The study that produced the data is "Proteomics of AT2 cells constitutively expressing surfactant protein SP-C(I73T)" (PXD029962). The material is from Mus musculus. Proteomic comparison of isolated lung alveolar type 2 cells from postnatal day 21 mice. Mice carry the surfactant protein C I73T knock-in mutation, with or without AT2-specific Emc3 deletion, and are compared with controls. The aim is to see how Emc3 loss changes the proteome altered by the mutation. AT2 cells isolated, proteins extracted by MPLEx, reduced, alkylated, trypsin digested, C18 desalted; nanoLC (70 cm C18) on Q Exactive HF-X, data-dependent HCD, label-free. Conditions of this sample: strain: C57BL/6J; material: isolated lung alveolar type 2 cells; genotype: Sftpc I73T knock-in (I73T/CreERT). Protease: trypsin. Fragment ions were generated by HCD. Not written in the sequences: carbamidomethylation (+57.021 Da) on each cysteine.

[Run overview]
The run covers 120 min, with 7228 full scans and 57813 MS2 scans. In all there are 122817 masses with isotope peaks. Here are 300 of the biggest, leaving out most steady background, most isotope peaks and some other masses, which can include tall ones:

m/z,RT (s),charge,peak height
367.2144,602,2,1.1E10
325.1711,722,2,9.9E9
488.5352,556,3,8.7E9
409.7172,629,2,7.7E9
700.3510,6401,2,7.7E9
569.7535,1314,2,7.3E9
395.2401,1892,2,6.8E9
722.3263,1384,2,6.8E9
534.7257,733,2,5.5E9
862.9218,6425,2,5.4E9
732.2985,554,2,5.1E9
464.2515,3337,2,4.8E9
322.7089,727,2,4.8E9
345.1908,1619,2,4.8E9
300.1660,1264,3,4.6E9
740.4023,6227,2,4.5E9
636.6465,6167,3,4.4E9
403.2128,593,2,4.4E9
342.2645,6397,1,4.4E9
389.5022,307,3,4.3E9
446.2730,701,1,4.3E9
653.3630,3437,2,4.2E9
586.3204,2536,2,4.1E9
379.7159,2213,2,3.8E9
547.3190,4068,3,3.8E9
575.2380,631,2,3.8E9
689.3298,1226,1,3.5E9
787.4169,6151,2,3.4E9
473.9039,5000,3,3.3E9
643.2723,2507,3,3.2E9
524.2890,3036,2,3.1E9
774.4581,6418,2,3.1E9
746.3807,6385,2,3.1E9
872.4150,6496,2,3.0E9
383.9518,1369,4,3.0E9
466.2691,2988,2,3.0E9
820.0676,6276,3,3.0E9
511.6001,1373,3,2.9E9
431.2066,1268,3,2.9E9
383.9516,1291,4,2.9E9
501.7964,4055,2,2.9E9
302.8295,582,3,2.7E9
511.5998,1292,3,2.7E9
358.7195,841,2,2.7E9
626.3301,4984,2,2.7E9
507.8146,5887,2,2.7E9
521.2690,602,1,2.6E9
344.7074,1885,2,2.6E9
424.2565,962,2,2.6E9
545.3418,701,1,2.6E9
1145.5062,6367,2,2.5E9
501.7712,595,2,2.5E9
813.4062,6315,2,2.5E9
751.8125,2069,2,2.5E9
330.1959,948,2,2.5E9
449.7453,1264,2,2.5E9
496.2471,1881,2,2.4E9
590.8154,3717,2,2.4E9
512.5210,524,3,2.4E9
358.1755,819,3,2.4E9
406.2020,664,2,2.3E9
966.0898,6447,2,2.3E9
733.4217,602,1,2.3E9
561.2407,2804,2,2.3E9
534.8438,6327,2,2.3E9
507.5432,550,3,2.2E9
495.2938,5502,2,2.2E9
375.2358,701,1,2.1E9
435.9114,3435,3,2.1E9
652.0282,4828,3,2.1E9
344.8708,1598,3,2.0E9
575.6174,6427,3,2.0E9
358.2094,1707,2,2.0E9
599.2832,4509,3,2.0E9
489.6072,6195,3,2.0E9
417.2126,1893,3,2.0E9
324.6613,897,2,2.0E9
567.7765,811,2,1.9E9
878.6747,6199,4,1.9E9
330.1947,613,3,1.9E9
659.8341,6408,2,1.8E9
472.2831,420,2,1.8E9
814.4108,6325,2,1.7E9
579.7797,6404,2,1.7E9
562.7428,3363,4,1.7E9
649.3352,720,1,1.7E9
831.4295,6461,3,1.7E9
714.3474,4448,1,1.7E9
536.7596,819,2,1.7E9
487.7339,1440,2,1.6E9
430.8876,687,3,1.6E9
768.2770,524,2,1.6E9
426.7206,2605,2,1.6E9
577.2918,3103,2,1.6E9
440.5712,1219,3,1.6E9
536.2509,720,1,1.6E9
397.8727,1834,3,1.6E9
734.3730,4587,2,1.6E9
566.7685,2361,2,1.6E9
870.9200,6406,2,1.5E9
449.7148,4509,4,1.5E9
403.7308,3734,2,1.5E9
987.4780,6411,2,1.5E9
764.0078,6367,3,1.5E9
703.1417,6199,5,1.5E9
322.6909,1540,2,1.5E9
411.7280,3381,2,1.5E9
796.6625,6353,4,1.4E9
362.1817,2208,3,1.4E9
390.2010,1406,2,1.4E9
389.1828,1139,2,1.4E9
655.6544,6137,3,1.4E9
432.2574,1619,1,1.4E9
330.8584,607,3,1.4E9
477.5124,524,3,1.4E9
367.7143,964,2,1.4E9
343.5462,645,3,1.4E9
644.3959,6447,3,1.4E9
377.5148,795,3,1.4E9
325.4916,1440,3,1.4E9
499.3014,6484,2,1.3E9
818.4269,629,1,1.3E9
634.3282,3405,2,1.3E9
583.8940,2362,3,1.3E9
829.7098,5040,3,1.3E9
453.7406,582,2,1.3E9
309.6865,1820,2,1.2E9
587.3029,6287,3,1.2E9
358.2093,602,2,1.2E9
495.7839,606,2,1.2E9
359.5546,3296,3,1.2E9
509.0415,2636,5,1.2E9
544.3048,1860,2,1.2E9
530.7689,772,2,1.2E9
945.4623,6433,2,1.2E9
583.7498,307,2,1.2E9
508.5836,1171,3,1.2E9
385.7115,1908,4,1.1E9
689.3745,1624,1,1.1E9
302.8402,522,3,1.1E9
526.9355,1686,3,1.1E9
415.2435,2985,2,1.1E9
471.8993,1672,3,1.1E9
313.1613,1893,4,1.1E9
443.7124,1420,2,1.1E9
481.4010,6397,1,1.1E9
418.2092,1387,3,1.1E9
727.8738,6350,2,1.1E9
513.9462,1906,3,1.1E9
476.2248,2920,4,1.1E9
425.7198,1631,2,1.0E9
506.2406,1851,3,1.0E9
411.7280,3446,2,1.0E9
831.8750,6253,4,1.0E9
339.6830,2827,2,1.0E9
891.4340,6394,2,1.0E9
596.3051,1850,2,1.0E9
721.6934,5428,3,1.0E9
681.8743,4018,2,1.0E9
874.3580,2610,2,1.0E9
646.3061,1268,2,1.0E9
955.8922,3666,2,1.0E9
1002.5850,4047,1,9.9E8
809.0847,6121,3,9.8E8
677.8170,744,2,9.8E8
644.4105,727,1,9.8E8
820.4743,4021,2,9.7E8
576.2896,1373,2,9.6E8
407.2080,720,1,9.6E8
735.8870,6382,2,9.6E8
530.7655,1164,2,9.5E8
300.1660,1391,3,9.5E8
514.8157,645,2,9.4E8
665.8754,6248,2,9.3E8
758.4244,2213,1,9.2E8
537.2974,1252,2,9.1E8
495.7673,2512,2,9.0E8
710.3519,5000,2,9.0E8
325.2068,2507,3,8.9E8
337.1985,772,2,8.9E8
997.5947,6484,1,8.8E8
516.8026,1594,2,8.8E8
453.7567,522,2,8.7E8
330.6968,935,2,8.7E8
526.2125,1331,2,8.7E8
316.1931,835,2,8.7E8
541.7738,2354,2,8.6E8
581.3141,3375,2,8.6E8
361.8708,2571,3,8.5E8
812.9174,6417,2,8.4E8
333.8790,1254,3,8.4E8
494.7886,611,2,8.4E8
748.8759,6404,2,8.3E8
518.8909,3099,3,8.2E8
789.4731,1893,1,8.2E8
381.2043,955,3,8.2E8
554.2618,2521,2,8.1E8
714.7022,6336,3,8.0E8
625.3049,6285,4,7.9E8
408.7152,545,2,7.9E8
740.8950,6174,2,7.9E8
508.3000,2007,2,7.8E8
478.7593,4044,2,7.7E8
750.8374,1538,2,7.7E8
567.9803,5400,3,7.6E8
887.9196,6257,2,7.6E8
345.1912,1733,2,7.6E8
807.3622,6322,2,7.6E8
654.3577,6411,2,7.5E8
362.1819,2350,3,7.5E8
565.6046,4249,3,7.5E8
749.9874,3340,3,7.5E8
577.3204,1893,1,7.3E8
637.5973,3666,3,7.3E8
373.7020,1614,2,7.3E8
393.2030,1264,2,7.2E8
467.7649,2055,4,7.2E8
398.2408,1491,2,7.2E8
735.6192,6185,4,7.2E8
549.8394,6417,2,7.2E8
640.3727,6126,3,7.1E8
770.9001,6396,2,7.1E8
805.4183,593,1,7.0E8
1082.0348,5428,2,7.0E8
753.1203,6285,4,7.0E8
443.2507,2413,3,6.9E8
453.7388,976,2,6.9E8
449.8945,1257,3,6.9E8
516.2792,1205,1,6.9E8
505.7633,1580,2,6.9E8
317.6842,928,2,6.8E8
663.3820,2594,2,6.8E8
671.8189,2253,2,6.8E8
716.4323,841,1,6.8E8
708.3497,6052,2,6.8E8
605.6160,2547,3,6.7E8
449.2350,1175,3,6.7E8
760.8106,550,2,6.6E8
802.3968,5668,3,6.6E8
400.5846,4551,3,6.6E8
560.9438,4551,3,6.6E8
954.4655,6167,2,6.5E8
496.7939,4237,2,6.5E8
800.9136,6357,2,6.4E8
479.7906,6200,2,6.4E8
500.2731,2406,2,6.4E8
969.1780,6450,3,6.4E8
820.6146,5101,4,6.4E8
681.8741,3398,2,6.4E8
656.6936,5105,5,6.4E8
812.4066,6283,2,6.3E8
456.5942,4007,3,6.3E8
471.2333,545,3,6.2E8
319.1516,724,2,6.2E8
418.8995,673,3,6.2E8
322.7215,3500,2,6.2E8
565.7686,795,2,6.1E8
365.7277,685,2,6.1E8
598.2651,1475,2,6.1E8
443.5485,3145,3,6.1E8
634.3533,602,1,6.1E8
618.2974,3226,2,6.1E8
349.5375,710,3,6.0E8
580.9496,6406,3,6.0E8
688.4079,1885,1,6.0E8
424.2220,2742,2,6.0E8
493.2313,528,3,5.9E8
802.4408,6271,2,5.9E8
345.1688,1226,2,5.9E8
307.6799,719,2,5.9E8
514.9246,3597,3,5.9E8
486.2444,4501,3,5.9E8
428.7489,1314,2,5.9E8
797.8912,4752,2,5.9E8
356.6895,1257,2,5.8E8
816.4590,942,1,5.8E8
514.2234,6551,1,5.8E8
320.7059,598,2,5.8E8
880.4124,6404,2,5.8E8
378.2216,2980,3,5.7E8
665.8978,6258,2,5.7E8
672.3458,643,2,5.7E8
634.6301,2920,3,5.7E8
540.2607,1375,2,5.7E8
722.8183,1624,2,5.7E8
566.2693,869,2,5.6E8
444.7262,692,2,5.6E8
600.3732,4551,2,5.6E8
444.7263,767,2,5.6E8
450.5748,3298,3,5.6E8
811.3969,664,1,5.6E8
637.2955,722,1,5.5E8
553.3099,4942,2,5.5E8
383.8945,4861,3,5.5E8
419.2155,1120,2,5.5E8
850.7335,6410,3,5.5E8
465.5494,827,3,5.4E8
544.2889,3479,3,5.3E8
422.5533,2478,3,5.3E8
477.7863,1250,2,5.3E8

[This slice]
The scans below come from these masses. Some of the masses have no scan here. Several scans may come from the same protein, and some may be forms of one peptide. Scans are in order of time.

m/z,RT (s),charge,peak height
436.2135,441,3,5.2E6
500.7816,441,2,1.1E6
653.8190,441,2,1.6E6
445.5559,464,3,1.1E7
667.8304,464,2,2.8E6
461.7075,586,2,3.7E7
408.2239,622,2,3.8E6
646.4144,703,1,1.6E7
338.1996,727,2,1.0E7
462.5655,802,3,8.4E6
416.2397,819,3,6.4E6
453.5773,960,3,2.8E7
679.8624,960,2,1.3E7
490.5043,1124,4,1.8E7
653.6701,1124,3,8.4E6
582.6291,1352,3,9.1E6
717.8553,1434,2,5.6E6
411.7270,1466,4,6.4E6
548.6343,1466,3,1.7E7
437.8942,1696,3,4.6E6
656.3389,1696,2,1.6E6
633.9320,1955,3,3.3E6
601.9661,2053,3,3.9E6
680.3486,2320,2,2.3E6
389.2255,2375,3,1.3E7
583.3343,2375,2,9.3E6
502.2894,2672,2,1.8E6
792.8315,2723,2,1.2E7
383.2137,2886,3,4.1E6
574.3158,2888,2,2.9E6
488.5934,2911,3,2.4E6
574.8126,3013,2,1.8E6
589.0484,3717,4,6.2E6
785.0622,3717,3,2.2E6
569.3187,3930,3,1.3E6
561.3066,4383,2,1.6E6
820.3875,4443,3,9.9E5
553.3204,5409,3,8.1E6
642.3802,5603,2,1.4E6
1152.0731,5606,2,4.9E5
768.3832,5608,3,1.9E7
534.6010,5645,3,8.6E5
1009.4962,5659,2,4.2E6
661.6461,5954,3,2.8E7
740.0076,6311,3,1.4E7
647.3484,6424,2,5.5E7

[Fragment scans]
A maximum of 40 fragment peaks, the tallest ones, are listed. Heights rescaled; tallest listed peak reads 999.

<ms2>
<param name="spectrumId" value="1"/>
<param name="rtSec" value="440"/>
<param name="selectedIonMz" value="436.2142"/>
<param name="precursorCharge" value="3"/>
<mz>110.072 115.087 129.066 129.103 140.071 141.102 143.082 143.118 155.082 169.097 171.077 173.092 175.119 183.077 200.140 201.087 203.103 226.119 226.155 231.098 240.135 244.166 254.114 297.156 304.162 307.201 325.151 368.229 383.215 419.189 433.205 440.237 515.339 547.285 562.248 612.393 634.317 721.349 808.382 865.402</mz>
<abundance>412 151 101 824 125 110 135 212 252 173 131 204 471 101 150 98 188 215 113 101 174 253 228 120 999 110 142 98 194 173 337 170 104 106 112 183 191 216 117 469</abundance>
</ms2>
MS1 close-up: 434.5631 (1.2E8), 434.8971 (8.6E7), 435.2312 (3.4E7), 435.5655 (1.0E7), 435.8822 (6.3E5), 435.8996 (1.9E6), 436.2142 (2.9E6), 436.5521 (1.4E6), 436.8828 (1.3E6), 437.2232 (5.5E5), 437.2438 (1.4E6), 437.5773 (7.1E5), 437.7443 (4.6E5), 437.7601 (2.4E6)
Ion assignments:
115.087: int(AA-28)
143.082: int(AA)
173.092: a2
175.119: y1
183.077: b2-18
201.087: b2
254.114: b3-18
304.162: y2
325.151: b4-18
419.189: y3
433.205: y8(2+)
547.285: y4
634.317: y5
721.349: y6
808.382: y7
865.402: y8
Peptide call: EAAAVGSSSKDER - 99%

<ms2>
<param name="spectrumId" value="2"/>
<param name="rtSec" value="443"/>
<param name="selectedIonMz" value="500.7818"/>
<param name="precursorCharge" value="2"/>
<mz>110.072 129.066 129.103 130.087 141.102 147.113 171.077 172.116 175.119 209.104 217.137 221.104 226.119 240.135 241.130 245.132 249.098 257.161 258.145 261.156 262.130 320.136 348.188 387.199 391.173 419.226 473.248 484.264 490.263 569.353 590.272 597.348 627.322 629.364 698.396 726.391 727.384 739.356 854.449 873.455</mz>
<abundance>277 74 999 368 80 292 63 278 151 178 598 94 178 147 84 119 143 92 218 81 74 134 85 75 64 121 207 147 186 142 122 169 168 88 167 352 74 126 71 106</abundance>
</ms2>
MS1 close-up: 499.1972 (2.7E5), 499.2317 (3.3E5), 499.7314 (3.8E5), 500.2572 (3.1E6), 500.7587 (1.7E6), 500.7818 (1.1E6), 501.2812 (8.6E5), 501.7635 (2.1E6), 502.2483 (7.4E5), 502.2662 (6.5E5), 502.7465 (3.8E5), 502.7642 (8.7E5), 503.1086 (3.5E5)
Ion assignments:
129.103: y1-18
130.087: y1-17
147.113: y1
257.161: y2-18
258.145: y2-17
484.264: b4
569.353: a5
597.348: b5
698.396: a6
726.391: b6
854.449: b7
Peptide call: RQQALEQK - 95%

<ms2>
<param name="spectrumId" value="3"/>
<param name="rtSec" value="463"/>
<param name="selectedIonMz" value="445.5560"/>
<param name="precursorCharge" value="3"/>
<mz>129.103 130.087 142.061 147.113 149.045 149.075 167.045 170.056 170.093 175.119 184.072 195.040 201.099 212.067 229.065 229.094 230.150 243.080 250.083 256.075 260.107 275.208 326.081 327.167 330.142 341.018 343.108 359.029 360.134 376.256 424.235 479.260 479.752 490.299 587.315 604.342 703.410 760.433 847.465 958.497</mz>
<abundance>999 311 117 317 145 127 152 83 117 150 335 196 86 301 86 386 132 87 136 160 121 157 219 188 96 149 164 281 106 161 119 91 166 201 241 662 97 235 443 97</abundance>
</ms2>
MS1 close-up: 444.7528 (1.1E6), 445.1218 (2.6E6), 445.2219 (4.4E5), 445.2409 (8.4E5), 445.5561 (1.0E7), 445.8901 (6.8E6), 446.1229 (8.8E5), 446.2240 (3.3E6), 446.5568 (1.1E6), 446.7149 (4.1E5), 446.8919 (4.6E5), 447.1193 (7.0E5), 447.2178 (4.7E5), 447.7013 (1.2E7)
Ion assignments:
129.103: y1-18
130.087: y1-17
147.113: y1
201.099: a2
212.067: b2-17
229.094: b2
230.150: int(TK)
260.107: int(MQ)
275.208: y2
330.142: int(NNT)
343.108: b3-17
360.134: b3
376.256: y3
424.235: y8(2+)
479.260: y9-18(2+)
479.752: y9-17(2+)
490.299: y4
587.315: y5-17
604.342: y5
703.410: y6
760.433: y7
847.465: y8
958.497: y9-17
Peptide call: NNMQSGVNNTKK - 99%

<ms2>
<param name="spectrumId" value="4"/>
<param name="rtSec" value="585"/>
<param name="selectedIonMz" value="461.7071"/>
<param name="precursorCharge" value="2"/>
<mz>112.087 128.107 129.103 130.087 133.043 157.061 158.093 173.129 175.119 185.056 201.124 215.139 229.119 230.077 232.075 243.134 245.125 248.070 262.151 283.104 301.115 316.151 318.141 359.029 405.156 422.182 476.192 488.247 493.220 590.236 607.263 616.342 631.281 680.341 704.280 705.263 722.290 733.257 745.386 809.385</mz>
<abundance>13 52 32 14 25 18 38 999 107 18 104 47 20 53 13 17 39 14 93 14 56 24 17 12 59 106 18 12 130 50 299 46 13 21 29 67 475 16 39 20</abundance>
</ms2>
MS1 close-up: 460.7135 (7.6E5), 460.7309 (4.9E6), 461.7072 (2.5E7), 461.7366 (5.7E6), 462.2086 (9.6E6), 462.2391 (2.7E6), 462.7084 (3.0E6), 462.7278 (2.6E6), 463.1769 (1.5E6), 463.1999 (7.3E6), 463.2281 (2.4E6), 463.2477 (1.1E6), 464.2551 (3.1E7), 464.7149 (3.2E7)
Ion assignments:
112.087: imm. R-17
133.043: imm. C(cam)
158.093: y1-17
173.129: a2
175.119: y1
201.124: b2
229.119: int(LD)
230.077: int(DN)
232.075: int(AC)
245.125: y2-17
248.070: int(CS)
262.151: y2
301.115: int(DNA)
316.151: b3
405.156: y3-17
422.182: y3
476.192: y4-17
493.220: y4
590.236: y5-17
607.263: y5
704.280: y6-18
705.263: y6-17
722.290: y6
Peptide call: SLDNACSR - 99%

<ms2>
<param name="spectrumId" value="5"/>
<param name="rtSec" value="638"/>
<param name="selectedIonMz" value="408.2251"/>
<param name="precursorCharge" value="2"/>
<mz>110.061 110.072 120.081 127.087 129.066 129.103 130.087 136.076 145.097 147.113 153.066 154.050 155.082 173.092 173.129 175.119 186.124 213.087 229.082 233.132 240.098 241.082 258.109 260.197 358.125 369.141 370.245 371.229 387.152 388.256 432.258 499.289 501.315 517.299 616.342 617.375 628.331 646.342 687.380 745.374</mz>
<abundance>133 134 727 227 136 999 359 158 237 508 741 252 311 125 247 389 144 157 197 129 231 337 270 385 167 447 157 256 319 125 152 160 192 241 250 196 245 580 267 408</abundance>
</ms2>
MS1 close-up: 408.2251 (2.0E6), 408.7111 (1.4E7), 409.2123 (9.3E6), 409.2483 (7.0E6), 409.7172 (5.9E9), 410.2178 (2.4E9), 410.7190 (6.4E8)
Ion assignments:
129.103: y1-18
130.087: y1-17
147.113: y1
260.197: y2
369.141: int(EEQ-18)
370.245: y3-18
371.229: y3-17
387.152: int(EEQ)
388.256: y3
499.289: y4-18
517.299: y4
628.331: y5-18
646.342: y5
Peptide call: PAEEQLK with an M+1 precursor - 90%

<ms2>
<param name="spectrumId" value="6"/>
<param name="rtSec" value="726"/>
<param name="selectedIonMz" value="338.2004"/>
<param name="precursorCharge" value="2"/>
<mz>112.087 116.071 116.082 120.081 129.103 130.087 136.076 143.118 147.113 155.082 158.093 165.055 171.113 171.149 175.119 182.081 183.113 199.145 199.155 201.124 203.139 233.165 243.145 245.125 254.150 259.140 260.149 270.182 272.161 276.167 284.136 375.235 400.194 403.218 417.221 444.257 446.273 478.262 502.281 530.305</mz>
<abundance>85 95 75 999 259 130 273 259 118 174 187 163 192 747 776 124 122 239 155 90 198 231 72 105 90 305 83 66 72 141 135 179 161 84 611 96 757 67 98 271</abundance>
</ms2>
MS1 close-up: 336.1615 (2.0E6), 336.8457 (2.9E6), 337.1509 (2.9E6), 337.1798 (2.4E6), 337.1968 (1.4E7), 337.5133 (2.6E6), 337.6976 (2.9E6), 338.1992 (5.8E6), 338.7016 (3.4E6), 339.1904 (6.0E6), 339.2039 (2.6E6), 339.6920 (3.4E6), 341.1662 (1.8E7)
Ion assignments: none made
Peptide call: unidentified

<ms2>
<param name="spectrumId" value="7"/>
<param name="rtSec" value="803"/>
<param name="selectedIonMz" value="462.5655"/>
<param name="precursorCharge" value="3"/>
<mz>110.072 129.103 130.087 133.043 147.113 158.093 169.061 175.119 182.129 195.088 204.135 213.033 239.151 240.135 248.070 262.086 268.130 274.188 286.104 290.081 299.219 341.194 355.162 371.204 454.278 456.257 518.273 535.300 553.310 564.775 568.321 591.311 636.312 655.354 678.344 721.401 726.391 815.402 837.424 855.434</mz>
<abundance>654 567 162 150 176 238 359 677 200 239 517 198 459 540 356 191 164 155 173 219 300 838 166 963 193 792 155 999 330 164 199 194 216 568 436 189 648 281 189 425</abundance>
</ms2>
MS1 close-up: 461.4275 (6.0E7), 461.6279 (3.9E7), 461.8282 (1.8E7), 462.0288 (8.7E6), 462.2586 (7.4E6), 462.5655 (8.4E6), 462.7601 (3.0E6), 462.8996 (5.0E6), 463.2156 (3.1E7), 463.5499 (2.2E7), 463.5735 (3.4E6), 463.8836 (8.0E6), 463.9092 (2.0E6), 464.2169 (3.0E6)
Ion assignments:
110.072: imm. H
158.093: y1-17
175.119: y1
240.135: b3-18
564.775: y10(2+)
591.311: y5
678.344: y6
815.402: y7
Peptide call: GSLGQQHSSESLR - 90%

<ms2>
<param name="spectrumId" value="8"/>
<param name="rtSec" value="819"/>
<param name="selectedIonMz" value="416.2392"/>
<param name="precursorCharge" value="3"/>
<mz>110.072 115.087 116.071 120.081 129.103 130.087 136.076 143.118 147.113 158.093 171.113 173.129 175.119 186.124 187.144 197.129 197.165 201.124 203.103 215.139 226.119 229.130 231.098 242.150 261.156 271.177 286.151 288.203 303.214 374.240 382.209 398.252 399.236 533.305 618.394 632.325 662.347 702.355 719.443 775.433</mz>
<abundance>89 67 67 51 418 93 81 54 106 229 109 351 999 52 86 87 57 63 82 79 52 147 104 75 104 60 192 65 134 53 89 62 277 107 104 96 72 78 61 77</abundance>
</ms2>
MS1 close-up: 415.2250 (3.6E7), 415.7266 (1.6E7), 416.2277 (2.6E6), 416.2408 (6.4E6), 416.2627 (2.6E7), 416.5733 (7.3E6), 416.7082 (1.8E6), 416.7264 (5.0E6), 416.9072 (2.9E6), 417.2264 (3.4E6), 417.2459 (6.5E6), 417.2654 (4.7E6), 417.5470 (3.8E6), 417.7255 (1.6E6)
Ion assignments:
158.093: y1-17
175.119: y1
303.214: y2
533.305: y4
662.347: y5
775.433: y6
Peptide call: KITELETEKR - 99%

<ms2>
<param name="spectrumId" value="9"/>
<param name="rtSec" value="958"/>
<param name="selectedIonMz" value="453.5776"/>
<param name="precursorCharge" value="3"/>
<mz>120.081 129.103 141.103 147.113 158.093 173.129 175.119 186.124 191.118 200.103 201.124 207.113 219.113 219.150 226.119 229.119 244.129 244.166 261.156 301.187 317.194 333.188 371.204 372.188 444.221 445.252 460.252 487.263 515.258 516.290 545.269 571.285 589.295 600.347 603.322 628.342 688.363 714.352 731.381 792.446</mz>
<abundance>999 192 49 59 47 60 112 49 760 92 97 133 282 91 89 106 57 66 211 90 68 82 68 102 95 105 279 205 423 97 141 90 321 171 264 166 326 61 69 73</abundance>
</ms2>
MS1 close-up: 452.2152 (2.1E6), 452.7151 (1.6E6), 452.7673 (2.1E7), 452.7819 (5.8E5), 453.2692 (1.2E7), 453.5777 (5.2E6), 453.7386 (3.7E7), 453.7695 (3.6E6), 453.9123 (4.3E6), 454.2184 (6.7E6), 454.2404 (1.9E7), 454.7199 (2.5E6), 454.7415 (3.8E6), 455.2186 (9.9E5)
Ion assignments:
158.093: y1-17
175.119: y1
317.194: y3
444.221: b4
445.252: y4
487.263: a5
515.258: b5
516.290: y5
600.347: a6
603.322: y6
628.342: b6
714.352: y7-17
731.381: y7
Peptide call: RAESALQSAQAAR - 99%

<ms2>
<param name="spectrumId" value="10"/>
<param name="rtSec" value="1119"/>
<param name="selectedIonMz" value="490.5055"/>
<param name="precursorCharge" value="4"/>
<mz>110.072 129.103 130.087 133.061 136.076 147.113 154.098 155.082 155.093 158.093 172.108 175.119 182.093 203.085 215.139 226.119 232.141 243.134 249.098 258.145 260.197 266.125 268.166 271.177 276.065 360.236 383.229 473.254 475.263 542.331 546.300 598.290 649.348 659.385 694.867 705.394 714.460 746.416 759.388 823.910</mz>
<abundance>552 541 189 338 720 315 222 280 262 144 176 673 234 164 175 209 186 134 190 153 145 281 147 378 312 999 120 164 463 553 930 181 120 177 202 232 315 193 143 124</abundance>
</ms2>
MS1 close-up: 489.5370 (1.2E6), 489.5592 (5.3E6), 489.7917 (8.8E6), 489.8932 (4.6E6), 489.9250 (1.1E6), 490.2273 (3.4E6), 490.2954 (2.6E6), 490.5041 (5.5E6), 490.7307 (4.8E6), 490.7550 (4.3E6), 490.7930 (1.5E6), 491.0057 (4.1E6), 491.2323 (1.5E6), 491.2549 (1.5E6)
Ion assignments:
158.093: y1-17
172.108: a2
175.119: y1
182.093: b2-18
215.139: int(LE-28)
232.141: y2
243.134: int(LE)
360.236: y3
475.263: y4
546.300: y5
598.290: b11-18(2+)
659.385: y6
694.867: y13(2+)
746.416: y7
759.388: y14(2+)
823.910: y15(2+)
Peptide call: QALEESSRPSQSLADKGR - 99%

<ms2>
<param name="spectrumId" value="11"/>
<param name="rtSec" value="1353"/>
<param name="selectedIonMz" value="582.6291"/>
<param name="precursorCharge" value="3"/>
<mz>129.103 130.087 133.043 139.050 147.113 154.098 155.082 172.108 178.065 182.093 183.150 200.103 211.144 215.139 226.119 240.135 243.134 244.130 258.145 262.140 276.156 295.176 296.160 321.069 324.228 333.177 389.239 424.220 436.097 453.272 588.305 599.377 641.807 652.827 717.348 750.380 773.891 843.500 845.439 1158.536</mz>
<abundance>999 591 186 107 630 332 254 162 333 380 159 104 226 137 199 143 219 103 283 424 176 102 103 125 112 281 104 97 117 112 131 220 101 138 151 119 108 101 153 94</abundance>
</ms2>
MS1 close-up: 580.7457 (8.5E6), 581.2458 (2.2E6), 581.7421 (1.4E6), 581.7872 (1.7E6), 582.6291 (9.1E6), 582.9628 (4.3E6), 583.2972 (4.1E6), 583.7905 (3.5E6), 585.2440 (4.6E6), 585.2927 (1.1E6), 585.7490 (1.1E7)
Relative to scan 10, this peptide measures about 213.13 Da lighter. Moved by the same mass, divided by the ion's charge: scan 10's y3 to 147.113 (y1 here), y4 to 262.140 (y2 here), y5 to 333.177 (y3 here), y13(2+) to 588.305 (y11(2+) here), y14(2+) to 652.827 (y12(2+) here).
Ion assignments:
129.103: y1-18
130.087: y1-17
147.113: y1
172.108: a2
182.093: b2-18
200.103: b2
215.139: int(LE-28)
243.134: int(LE)
244.130: y2-18
258.145: y5-18(2+)
262.140: y2
295.176: b3-18
296.160: b3-17
333.177: y3
424.220: b4-18
588.305: y11(2+)
641.807: b12-18(2+)
652.827: y12(2+)
717.348: y13(2+)
773.891: y14(2+)
845.439: y8
Peptide call: QALEESSRPSQSLADK - 99%

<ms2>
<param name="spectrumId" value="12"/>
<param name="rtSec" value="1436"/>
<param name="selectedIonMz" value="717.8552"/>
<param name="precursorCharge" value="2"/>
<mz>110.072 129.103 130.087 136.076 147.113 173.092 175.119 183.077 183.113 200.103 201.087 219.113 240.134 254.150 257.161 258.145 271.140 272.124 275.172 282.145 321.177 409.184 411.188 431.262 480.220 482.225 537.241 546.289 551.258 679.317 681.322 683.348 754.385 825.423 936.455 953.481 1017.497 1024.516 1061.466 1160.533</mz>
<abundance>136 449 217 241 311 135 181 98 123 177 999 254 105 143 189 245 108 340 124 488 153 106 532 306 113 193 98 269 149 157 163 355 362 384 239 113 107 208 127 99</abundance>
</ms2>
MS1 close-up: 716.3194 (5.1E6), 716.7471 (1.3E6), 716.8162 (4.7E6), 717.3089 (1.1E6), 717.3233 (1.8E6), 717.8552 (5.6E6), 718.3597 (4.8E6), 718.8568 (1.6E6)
Ion assignments:
110.072: imm. H
129.103: y1-18
130.087: y1-17
147.113: y1
173.092: int(AE-28)
183.077: int(AE-18)
183.113: a2
200.103: int(AQ)
201.087: int(AE)
254.150: a3
257.161: y2-18
258.145: y2-17
271.140: int(AQA)
272.124: int(AEA)
275.172: y2
282.145: b3
409.184: int(HDGV)
411.188: b4
431.262: y4
482.225: b5
546.289: y5
681.322: b7
683.348: y6
754.385: y7
825.423: y8
936.455: y9-17
953.481: y9
1024.516: y10
1061.466: b11
1160.533: b12
Peptide call: [Gln->pyro-Glu]-QVAEAQAAHDGVQK - 99%

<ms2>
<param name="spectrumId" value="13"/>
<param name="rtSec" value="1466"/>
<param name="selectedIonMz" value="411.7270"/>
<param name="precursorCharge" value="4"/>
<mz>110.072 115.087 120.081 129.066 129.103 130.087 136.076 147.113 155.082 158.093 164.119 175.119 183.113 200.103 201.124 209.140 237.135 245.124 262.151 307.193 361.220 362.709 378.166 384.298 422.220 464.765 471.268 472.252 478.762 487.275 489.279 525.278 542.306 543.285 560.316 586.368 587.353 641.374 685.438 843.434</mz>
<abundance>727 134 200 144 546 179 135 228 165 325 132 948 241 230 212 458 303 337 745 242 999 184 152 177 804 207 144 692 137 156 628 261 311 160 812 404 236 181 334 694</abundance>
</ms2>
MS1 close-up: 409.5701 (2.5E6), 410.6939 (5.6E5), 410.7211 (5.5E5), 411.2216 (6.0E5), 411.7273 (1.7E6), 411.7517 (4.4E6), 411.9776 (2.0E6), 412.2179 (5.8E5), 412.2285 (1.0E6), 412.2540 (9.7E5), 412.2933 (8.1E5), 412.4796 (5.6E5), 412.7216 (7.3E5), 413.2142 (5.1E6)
Ion assignments:
158.093: y1-17
175.119: y1
200.103: int(QA)
245.124: y2-17
262.151: y2
361.220: y3
422.220: b7(2+)
471.268: y4-18
472.252: y4-17
478.762: b8(2+)
489.279: y4
525.278: b4-17
542.306: b4
543.285: y5-17
560.316: y5
641.374: b5
843.434: b7
Peptide call: KRQEVSDLQAQVSR - 99%

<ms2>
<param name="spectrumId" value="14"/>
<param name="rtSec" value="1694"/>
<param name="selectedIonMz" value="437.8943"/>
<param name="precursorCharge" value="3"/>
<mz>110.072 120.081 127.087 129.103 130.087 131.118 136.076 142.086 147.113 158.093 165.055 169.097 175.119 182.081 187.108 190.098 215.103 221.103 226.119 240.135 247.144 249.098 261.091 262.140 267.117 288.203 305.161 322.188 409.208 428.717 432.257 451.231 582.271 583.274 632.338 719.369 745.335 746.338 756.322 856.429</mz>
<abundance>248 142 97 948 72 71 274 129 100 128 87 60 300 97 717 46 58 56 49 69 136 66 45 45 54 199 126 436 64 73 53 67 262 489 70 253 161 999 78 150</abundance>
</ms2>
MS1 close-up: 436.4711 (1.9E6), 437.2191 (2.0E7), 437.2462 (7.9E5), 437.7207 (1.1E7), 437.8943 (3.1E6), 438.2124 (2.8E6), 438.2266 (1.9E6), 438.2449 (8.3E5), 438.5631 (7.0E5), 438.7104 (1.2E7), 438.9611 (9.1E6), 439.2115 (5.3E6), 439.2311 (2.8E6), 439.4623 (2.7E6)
Ion assignments:
110.072: imm. H
158.093: y1-17
175.119: y1
187.108: a2
215.103: b2
288.203: y2
428.717: y7(2+)
632.338: y5
719.369: y6
856.429: y7
Peptide call: DVLQHSNTELR - 95%

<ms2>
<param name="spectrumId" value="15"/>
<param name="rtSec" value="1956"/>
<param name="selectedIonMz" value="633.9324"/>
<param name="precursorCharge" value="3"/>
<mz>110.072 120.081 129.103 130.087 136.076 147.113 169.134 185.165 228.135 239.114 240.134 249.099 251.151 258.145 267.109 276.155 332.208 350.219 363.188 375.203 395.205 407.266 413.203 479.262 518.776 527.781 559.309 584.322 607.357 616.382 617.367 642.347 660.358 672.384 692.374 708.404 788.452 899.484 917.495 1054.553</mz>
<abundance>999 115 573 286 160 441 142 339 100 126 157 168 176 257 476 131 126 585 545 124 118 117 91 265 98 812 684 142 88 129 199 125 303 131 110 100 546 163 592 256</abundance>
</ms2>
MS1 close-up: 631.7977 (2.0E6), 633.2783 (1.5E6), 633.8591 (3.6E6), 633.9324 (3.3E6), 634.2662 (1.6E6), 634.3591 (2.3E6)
Ion assignments:
110.072: imm. H
129.103: y1-18
130.087: y1-17
136.076: imm. Y
147.113: y1
Peptide call: NSYLSQEACMQHCSGK - 60% or ESGQCTDIDECSLEEK - 10% or something else - 30%
The evidence is split between these peptides.

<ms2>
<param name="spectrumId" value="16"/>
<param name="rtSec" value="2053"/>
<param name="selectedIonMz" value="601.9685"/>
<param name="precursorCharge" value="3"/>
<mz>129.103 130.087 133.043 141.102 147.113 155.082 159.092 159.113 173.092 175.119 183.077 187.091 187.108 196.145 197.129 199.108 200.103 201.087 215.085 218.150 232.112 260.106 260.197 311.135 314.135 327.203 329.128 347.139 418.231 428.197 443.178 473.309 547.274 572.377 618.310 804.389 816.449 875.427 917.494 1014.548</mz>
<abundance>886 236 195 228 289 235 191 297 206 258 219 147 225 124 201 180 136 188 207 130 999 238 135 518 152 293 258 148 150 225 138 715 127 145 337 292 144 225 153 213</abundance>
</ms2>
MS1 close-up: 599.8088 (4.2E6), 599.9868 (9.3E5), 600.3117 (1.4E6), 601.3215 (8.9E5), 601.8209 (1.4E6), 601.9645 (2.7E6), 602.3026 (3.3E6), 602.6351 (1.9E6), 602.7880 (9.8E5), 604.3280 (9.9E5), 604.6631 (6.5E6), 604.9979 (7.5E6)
Ion assignments:
129.103: y1-18
130.087: y1-17
133.043: a1
147.113: y1
232.112: a2
260.106: b2
314.135: int(TDP)
327.203: int(PTK)
329.128: b3-18
347.139: b3
428.197: b4-18
443.178: int(PTDE)
473.309: y4
572.377: y5
816.449: y7
917.494: y8
1014.548: y9
Peptide call: CVSVQTDPTDEVPTKK - 99%
Looks chimeric with: EAQAWAEAEAK (2+, m/z 602.29): b2 201.087, y2 218.150, y4 418.231, y5 547.274, y6 618.310, y7 804.389, y8 875.427

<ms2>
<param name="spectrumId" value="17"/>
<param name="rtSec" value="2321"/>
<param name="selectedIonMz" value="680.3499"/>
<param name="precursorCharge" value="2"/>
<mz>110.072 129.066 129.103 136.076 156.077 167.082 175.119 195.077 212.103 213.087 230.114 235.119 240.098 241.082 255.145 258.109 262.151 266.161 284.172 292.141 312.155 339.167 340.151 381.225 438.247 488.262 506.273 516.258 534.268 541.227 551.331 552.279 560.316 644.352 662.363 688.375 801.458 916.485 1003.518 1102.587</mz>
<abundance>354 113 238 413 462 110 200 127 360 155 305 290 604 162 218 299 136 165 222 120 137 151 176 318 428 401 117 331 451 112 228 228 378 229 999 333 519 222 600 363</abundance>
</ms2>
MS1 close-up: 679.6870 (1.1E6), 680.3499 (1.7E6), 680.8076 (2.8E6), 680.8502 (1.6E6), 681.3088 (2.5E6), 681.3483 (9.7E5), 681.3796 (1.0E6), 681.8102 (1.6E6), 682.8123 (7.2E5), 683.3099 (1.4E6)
Compared with scan 13, the neutral mass is about 284.19 Da lighter. Shared peaks include that scan's y1, y2 and y5. Shifted by that mass: scan 13's b4 to 258.109 (b2 here).
Ion assignments:
175.119: y1
230.114: a2
240.098: b2-18
241.082: b2-17
258.109: b2
262.151: y2
339.167: b3-18
340.151: b3-17
541.227: b5-18
560.316: y5
688.375: y6
801.458: y7
916.485: y8
1003.518: y9
1102.587: y10
Peptide call: QEVSDLQAQVSR - 99%

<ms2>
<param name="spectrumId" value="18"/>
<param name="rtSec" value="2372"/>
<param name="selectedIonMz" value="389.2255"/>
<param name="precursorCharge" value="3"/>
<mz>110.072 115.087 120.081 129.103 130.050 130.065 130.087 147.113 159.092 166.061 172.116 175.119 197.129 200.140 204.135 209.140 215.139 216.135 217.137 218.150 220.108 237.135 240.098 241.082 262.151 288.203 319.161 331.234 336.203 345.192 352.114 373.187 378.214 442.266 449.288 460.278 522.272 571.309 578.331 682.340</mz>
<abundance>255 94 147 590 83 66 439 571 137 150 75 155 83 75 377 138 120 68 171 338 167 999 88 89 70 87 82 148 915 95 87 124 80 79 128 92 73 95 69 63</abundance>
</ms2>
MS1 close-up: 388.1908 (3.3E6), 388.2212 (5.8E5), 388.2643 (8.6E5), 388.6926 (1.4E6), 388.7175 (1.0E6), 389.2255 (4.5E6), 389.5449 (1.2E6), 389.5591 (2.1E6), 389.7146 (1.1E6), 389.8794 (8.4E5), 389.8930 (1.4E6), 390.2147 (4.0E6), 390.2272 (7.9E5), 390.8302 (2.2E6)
Ion assignments:
110.072: imm. H
129.103: y1-18
130.087: y1-17
147.113: y1
200.140: y2-18
209.140: a2
218.150: y2
237.135: b2
331.234: y3
336.203: b3
442.266: y4-18
449.288: b4
460.278: y4
571.309: y5-17
578.331: b5
Peptide call: VHVLEQELAK - 99%

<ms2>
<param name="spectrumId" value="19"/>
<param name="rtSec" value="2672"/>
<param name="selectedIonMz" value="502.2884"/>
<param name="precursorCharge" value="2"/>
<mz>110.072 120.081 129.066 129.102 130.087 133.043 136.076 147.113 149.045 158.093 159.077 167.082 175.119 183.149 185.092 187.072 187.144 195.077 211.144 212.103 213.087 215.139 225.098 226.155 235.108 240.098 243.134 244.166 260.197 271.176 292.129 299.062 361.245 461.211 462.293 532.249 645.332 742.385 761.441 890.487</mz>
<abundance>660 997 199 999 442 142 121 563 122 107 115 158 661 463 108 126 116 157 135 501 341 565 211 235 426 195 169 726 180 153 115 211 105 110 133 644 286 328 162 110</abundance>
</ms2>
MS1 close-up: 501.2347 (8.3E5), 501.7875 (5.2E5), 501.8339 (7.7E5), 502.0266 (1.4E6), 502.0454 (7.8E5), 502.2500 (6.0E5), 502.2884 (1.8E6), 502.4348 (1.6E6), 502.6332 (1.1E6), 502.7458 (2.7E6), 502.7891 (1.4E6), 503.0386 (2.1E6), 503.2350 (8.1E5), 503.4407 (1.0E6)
Ion assignments:
129.102: y1-18
130.087: y1-17
147.113: y1
215.139: a2
243.134: b2
260.197: y2
361.245: y3
462.293: y4
761.441: y7
890.487: y8
Peptide call: IEGEITTLK - 99%

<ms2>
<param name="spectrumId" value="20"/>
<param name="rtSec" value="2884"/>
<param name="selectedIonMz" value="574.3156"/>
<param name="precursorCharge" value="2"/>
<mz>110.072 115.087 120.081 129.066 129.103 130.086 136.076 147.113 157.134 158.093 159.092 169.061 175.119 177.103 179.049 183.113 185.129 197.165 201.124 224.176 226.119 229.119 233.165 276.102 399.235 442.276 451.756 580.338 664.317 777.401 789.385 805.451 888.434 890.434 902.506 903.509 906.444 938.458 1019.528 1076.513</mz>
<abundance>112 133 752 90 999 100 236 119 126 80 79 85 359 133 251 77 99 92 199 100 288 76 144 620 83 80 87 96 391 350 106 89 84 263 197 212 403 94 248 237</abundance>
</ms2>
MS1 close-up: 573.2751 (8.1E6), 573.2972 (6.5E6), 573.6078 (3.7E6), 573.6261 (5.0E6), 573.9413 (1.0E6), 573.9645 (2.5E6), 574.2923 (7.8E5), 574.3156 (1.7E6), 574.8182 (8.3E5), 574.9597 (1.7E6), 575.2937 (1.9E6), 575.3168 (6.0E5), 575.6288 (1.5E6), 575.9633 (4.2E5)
Ion assignments:
120.081: imm. F
158.093: y1-17
175.119: y1
224.176: b2-18
664.317: y6
777.401: y7
888.434: y8-18
906.444: y8
1019.528: y9
Peptide call: KLEIGFNGNR - 99%

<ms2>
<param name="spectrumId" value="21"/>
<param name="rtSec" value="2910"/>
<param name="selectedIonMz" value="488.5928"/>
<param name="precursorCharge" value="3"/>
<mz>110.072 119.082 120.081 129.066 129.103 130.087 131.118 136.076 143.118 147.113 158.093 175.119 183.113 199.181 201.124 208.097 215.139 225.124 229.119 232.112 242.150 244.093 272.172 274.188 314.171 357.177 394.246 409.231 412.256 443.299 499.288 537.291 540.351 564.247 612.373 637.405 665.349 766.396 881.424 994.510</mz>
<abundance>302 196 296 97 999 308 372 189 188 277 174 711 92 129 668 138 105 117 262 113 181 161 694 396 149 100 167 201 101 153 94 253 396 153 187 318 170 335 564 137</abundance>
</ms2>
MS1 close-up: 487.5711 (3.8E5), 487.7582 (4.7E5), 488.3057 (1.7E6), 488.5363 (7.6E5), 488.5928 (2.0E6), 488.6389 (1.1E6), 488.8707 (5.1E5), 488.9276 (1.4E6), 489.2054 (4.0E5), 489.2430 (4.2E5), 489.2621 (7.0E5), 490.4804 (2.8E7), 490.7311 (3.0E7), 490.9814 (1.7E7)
Ion assignments:
110.072: imm. H
158.093: y1-17
175.119: y1
225.124: b2-17
242.150: b2
272.172: y2
357.177: b3
409.231: y3
537.291: y4
665.349: y5
766.396: y6
881.424: y7
994.510: y8
Peptide call: LQDLLDTQQHPR - 99%

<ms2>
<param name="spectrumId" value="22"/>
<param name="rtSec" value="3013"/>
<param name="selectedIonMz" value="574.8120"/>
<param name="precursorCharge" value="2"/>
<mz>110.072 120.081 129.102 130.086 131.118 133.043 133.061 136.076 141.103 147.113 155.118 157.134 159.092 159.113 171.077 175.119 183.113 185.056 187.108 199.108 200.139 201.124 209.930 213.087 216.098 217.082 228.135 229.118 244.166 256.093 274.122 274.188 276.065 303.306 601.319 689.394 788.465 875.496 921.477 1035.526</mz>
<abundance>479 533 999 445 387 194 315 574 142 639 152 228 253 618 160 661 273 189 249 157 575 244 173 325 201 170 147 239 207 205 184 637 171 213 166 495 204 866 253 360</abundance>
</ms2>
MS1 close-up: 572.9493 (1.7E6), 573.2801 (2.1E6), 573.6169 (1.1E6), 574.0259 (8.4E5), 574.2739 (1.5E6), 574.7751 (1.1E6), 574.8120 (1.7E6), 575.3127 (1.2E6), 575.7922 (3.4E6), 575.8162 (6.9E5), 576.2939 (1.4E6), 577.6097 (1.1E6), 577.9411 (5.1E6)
Ion assignments:
133.043: imm. C(cam)
175.119: y1
274.122: b2
274.188: y2
689.394: y6
788.465: y7
875.496: y8
1035.526: y9
Peptide call: ICSVSQLSVR - 99%

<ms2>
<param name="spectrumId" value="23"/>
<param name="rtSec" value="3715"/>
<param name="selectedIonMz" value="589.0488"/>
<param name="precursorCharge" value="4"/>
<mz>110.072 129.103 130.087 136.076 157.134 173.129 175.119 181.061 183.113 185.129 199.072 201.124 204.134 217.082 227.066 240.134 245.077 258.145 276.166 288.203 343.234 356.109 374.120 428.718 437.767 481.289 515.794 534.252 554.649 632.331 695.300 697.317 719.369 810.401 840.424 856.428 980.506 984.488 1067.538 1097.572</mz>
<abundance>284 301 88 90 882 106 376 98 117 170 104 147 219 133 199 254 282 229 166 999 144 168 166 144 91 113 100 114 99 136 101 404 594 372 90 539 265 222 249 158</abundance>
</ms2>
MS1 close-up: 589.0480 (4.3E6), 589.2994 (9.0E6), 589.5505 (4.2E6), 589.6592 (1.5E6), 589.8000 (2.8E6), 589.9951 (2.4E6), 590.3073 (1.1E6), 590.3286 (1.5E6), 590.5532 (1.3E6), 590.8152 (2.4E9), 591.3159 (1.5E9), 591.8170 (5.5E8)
Relative to scan 14, the neutral mass is about 1041.51 Da heavier. Shared peaks include that scan's y1, y2, y5, y6, y7 and y7(2+).
Ion assignments:
110.072: imm. H
157.134: a2
175.119: y1
185.129: b2
217.082: int(ED-28)
227.066: int(ED-18)
240.134: int(EK-18)
245.077: int(ED)
258.145: int(EK)
288.203: y2
356.109: int(EDE-18)
374.120: int(EDE)
428.718: y7(2+)
632.331: y5
719.369: y6
840.424: y14-17(2+)
856.428: y7
984.488: y8
1097.572: y9
Peptide call: ALEDEVQEKDVLQHSNTELR - 90%

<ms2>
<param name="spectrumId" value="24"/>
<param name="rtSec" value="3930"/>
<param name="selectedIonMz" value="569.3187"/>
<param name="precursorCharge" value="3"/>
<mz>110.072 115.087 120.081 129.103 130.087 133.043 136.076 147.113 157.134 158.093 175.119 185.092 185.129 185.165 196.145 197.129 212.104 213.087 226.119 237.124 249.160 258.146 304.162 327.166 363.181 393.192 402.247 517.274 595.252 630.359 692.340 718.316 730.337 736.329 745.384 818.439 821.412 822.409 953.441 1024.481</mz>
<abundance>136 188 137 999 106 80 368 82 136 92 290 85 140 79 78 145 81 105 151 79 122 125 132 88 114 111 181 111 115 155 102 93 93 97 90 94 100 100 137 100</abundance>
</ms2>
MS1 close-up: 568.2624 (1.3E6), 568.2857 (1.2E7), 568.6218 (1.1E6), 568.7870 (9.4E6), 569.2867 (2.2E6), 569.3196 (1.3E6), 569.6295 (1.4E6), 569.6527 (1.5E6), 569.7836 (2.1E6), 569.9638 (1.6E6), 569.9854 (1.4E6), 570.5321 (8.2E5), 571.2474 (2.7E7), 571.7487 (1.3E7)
Ion assignments:
110.072: imm. H
158.093: y1-17
175.119: y1
402.247: y3
517.274: y4
630.359: y5
Peptide call: QLLQHQQSILDVQR - 90%

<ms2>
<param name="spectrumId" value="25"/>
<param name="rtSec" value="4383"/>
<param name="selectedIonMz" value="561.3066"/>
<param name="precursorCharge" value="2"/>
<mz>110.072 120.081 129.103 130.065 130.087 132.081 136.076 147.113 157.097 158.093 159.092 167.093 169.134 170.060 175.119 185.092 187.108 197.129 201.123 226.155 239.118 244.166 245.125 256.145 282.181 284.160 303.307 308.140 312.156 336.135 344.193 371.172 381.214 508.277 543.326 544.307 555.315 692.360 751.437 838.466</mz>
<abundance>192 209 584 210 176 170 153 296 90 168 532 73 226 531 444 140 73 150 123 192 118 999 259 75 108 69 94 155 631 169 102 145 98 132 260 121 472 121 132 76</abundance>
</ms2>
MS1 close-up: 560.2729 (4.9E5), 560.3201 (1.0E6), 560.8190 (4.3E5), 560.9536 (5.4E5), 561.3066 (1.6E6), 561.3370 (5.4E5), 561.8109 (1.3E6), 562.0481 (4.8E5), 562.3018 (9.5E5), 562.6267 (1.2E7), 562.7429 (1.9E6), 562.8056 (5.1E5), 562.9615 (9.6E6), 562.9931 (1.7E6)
Ion assignments:
129.103: y1-18
130.087: y1-17
147.113: y1
159.092: imm. W
226.155: y2-18
244.166: y2
256.145: a2
284.160: int(SPV)
312.156: int(PVD)
371.172: b3
381.214: int(PSPV)
508.277: int(PVPVD)
555.315: y5
751.437: y7
838.466: y8
Peptide call: WPSPVPVDPK - 99%

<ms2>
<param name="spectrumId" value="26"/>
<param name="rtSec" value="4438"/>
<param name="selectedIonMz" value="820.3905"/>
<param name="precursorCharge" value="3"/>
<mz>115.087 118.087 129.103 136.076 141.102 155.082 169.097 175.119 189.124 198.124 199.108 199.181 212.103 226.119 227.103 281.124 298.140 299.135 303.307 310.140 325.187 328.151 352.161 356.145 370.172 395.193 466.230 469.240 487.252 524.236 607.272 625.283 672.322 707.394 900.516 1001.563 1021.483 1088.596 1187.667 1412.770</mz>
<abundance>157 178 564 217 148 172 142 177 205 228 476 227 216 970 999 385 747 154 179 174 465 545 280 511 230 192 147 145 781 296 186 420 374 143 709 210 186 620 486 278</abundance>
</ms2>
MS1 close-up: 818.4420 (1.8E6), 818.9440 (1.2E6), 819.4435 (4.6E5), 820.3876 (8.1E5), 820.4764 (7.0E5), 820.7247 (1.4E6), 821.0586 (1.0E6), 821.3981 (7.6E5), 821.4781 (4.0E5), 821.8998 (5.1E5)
Ion assignments:
118.087: y1
189.124: y2
469.240: y6-18
487.252: y6
1021.483: b10
Peptide call: LSPEEPAPEAPETPETPEAPGGSAV - 60% or something else - 40%

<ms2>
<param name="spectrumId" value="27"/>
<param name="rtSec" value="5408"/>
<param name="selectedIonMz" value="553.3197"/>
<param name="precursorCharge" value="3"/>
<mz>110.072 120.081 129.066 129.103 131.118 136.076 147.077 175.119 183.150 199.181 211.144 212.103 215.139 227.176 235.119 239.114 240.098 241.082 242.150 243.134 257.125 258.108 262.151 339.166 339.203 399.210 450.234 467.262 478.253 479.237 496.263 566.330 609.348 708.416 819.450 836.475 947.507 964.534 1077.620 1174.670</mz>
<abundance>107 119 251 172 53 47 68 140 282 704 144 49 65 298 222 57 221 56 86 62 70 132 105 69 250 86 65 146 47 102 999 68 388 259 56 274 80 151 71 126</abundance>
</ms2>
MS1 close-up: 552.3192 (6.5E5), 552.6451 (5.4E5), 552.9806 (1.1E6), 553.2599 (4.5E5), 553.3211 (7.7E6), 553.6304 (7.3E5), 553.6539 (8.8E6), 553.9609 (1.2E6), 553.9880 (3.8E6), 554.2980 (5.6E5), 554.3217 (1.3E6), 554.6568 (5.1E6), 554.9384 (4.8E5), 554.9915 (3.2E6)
Ion assignments:
110.072: imm. H
175.119: y1
183.150: int(PL-28)
199.181: a2
211.144: int(PL)
215.139: int(LE-28)
227.176: b2
235.119: int(PH)
240.098: int(EQ-18)
242.150: int(LQ)
243.134: int(LE)
257.125: int(QQ)
258.108: int(EQ)
262.151: y2
339.203: int(QPL)
399.210: y3
467.262: int(QPLQ)
478.253: y4-18
479.237: y4-17
496.263: y4
566.330: int(PLQQV)
609.348: y5
708.416: y6
819.450: y7-17
836.475: y7
947.507: y8-17
964.534: y8
1077.620: y9
1174.670: y10
Peptide call: LLEQPLQQVLPHSR - 99%

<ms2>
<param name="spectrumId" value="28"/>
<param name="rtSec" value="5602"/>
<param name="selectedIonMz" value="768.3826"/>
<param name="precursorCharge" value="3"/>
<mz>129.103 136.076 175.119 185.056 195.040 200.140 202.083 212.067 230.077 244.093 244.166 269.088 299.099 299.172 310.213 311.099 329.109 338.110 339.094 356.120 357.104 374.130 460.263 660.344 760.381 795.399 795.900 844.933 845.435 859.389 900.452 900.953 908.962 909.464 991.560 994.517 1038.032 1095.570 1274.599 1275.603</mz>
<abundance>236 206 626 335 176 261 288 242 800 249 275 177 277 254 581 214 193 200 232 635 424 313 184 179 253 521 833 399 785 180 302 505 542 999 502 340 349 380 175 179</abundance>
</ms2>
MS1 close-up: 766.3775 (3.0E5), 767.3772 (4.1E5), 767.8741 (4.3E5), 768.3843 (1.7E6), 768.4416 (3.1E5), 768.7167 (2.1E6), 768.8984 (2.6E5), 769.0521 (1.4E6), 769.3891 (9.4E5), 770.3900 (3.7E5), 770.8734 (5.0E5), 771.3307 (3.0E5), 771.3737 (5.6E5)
Ion assignments:
175.119: y1
202.083: a2
212.067: b2-18
230.077: b2
299.099: b3-18
299.172: int(GIQ)
356.120: b4-18
357.104: b4-17
374.130: b4
460.263: y3
660.344: y5
795.399: y14(2+)
795.900: y14(2+) M+1
844.933: y15(2+)
845.435: y15(2+) M+1
859.389: y7-17
900.452: y16-17(2+)
900.953: y16-17(2+) M+1
908.962: y16(2+)
909.464: y16(2+) M+1
1274.599: y11-17
1275.603: y11-17 M+1
Peptide call: DNSGIQVANLSSQLSEAERER - 90%

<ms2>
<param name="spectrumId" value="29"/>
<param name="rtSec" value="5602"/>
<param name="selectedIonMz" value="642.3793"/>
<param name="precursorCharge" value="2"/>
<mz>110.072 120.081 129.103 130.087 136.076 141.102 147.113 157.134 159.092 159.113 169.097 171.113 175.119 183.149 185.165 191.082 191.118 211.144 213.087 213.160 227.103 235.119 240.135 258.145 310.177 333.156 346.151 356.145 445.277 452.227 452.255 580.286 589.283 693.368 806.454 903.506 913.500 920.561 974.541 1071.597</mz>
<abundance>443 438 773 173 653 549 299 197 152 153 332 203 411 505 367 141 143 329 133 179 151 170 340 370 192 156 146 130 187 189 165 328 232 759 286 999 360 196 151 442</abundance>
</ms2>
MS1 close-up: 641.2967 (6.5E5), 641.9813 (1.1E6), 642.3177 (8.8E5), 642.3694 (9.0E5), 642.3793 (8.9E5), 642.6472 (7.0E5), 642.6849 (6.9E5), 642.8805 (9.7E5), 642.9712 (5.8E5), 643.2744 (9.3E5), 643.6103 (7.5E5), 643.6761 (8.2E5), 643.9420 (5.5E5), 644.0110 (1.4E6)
Ion assignments:
136.076: imm. Y
175.119: y1
185.165: a2
213.160: b2
452.227: y4
452.255: y8(2+)
580.286: y5
693.368: y6
806.454: y7
903.506: y8
974.541: y9
1071.597: y10
Peptide call: VLPAPILQYGGR - 99%

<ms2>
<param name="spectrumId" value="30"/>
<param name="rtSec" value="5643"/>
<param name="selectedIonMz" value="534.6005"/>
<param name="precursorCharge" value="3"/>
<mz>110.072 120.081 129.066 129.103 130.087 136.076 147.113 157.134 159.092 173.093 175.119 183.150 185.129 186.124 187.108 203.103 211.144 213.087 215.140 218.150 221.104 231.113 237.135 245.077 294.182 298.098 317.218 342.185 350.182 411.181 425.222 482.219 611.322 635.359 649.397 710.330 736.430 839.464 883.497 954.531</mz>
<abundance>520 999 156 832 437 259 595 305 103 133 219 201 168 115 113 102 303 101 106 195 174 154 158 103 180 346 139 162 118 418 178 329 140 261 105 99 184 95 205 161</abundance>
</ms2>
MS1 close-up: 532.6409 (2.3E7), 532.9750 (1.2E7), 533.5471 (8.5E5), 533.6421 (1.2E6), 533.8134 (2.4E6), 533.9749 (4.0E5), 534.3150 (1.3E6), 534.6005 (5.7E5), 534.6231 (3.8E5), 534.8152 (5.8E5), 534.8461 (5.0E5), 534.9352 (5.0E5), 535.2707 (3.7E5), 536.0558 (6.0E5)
Ion assignments:
110.072: imm. H
120.081: imm. F
129.103: y1-18
130.087: y1-17
147.113: y1
157.134: int(LA-28)
183.150: int(PL-28)
185.129: int(LA)
211.144: int(PL)
245.077: int(DE)
294.182: y2
298.098: b2
342.185: int(PLM)
411.181: b3
425.222: y3
482.219: b4
635.359: y5
710.330: b6
Peptide call: CHLAIDEQPLMFK - 99%

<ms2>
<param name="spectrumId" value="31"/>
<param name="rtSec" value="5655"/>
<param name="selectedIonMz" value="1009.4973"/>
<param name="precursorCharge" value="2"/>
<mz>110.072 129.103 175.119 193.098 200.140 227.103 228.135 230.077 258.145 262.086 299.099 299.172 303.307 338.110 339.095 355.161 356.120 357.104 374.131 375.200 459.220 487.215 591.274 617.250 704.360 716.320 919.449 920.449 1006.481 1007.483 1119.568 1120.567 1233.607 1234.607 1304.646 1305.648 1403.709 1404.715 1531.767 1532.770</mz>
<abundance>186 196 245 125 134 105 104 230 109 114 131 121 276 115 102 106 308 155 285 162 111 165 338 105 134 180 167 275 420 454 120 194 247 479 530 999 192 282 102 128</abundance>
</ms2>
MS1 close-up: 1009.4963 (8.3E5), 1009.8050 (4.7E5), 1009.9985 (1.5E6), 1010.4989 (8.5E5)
Compared with scan 28, this peptide measures about 285.15 Da lighter. The peaks in common include that scan's b2, b4 and y1. Shifted by that mass: scan 28's y5 to 375.200 (y3 here).
Ion assignments:
175.119: y1
200.140: int(QV-28)
228.135: int(QV)
230.077: b2
258.145: int(SGI)
299.099: b3-18
299.172: int(GIQ)
356.120: b4-18
357.104: b4-17
374.131: b4
375.200: y3
459.220: a5
487.215: b5
591.274: y5
704.360: y6
919.449: y8
1006.481: y9
1007.483: y9 M+1
1119.568: y10
1233.607: y11
1304.646: y12
1403.709: y13
1404.715: y13 M+1
1531.767: y14
1532.770: y14 M+1
Peptide call: DNSGIQVANLSSQLSEAER - 99%

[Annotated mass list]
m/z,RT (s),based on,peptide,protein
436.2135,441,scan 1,EAAAVGSSSKDER,Sympk
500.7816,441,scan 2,RQQALEQK,Ccdc187
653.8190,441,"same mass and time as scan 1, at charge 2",EAAAVGSSSKDER,Sympk
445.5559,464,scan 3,NNMQSGVNNTKK,Ndufs4
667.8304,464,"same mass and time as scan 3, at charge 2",NNMQSGVNNTKK,Ndufs4
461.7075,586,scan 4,SLDNACSR,Crocc2
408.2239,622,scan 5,PAEEQLK with an M+1 precursor,-
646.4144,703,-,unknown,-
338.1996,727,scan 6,unknown,-
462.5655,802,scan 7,GSLGQQHSSESLR,Ccdc187
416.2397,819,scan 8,KITELETEKR,Dnali1
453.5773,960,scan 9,RAESALQSAQAAR,Crocc2
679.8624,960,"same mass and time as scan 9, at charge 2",RAESALQSAQAAR,Crocc2
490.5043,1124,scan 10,QALEESSRPSQSLADKGR,Crocc2
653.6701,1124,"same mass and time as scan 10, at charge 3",QALEESSRPSQSLADKGR,Crocc2
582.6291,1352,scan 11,QALEESSRPSQSLADK,Crocc2
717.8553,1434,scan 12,[Gln->pyro-Glu]-QVAEAQAAHDGVQK,Crocc2
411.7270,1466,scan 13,KRQEVSDLQAQVSR,Crocc2
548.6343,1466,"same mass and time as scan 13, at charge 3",KRQEVSDLQAQVSR,Crocc2
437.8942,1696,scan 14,DVLQHSNTELR,Crocc2
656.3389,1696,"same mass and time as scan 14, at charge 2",DVLQHSNTELR,Crocc2
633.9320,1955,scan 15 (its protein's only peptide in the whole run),NSYLSQEACMQHCSGK (uncertain),"Spint2, if the peptide is right (rests on one peptide)"
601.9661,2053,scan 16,CVSVQTDPTDEVPTKK,Son
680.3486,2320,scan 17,QEVSDLQAQVSR,Crocc2
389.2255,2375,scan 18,VHVLEQELAK,Crocc2
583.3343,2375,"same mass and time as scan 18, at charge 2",VHVLEQELAK,Crocc2
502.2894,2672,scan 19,IEGEITTLK,Fhad1
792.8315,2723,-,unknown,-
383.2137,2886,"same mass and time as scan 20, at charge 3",KLEIGFNGNR,Tm9sf3
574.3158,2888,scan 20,KLEIGFNGNR,Tm9sf3
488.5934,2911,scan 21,LQDLLDTQQHPR,Ccdc187
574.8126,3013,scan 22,ICSVSQLSVR,Trappc9
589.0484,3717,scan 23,ALEDEVQEKDVLQHSNTELR,Crocc2
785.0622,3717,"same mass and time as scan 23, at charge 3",ALEDEVQEKDVLQHSNTELR,Crocc2
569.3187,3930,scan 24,QLLQHQQSILDVQR,Ccdc187
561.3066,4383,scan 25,WPSPVPVDPK,Crocc2
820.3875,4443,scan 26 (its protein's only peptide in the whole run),LSPEEPAPEAPETPETPEAPGGSAV (uncertain),"Tsc22d3, if the peptide is right (rests on one peptide)"
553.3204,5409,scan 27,LLEQPLQQVLPHSR,Crocc2
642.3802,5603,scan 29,VLPAPILQYGGR,Ago1
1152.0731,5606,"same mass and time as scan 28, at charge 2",DNSGIQVANLSSQLSEAERER,Crocc2
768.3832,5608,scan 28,DNSGIQVANLSSQLSEAERER,Crocc2
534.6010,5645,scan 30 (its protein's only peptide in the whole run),CHLAIDEQPLMFK,Lims2 (rests on one peptide)
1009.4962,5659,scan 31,DNSGIQVANLSSQLSEAER,Crocc2
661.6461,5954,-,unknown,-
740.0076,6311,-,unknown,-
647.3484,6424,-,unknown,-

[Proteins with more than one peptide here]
- Scans 2, 7, 21 and 24: 4 peptides of Coiled-coil domain containing 187 (Ccdc187, A0A2I3BPI0). These scans cover residues 620-632, 643-650, 1246-1259 and 2138-2149 of its 2202 residues.
- Scans 4, 9, 10, 11, 12, 13, 14, 17, 18, 23, 25, 27, 28 and 31: 14 peptides of Ciliary rootlet coiled-coil protein 2 (Crocc2, F6XLV1). These scans cover residues 1094-1113, 1189-1202, 1220-1233, 1294-1311, 1376-1385, 1413-1433, 1456-1468 and 1505-1536 of its 1638 residues.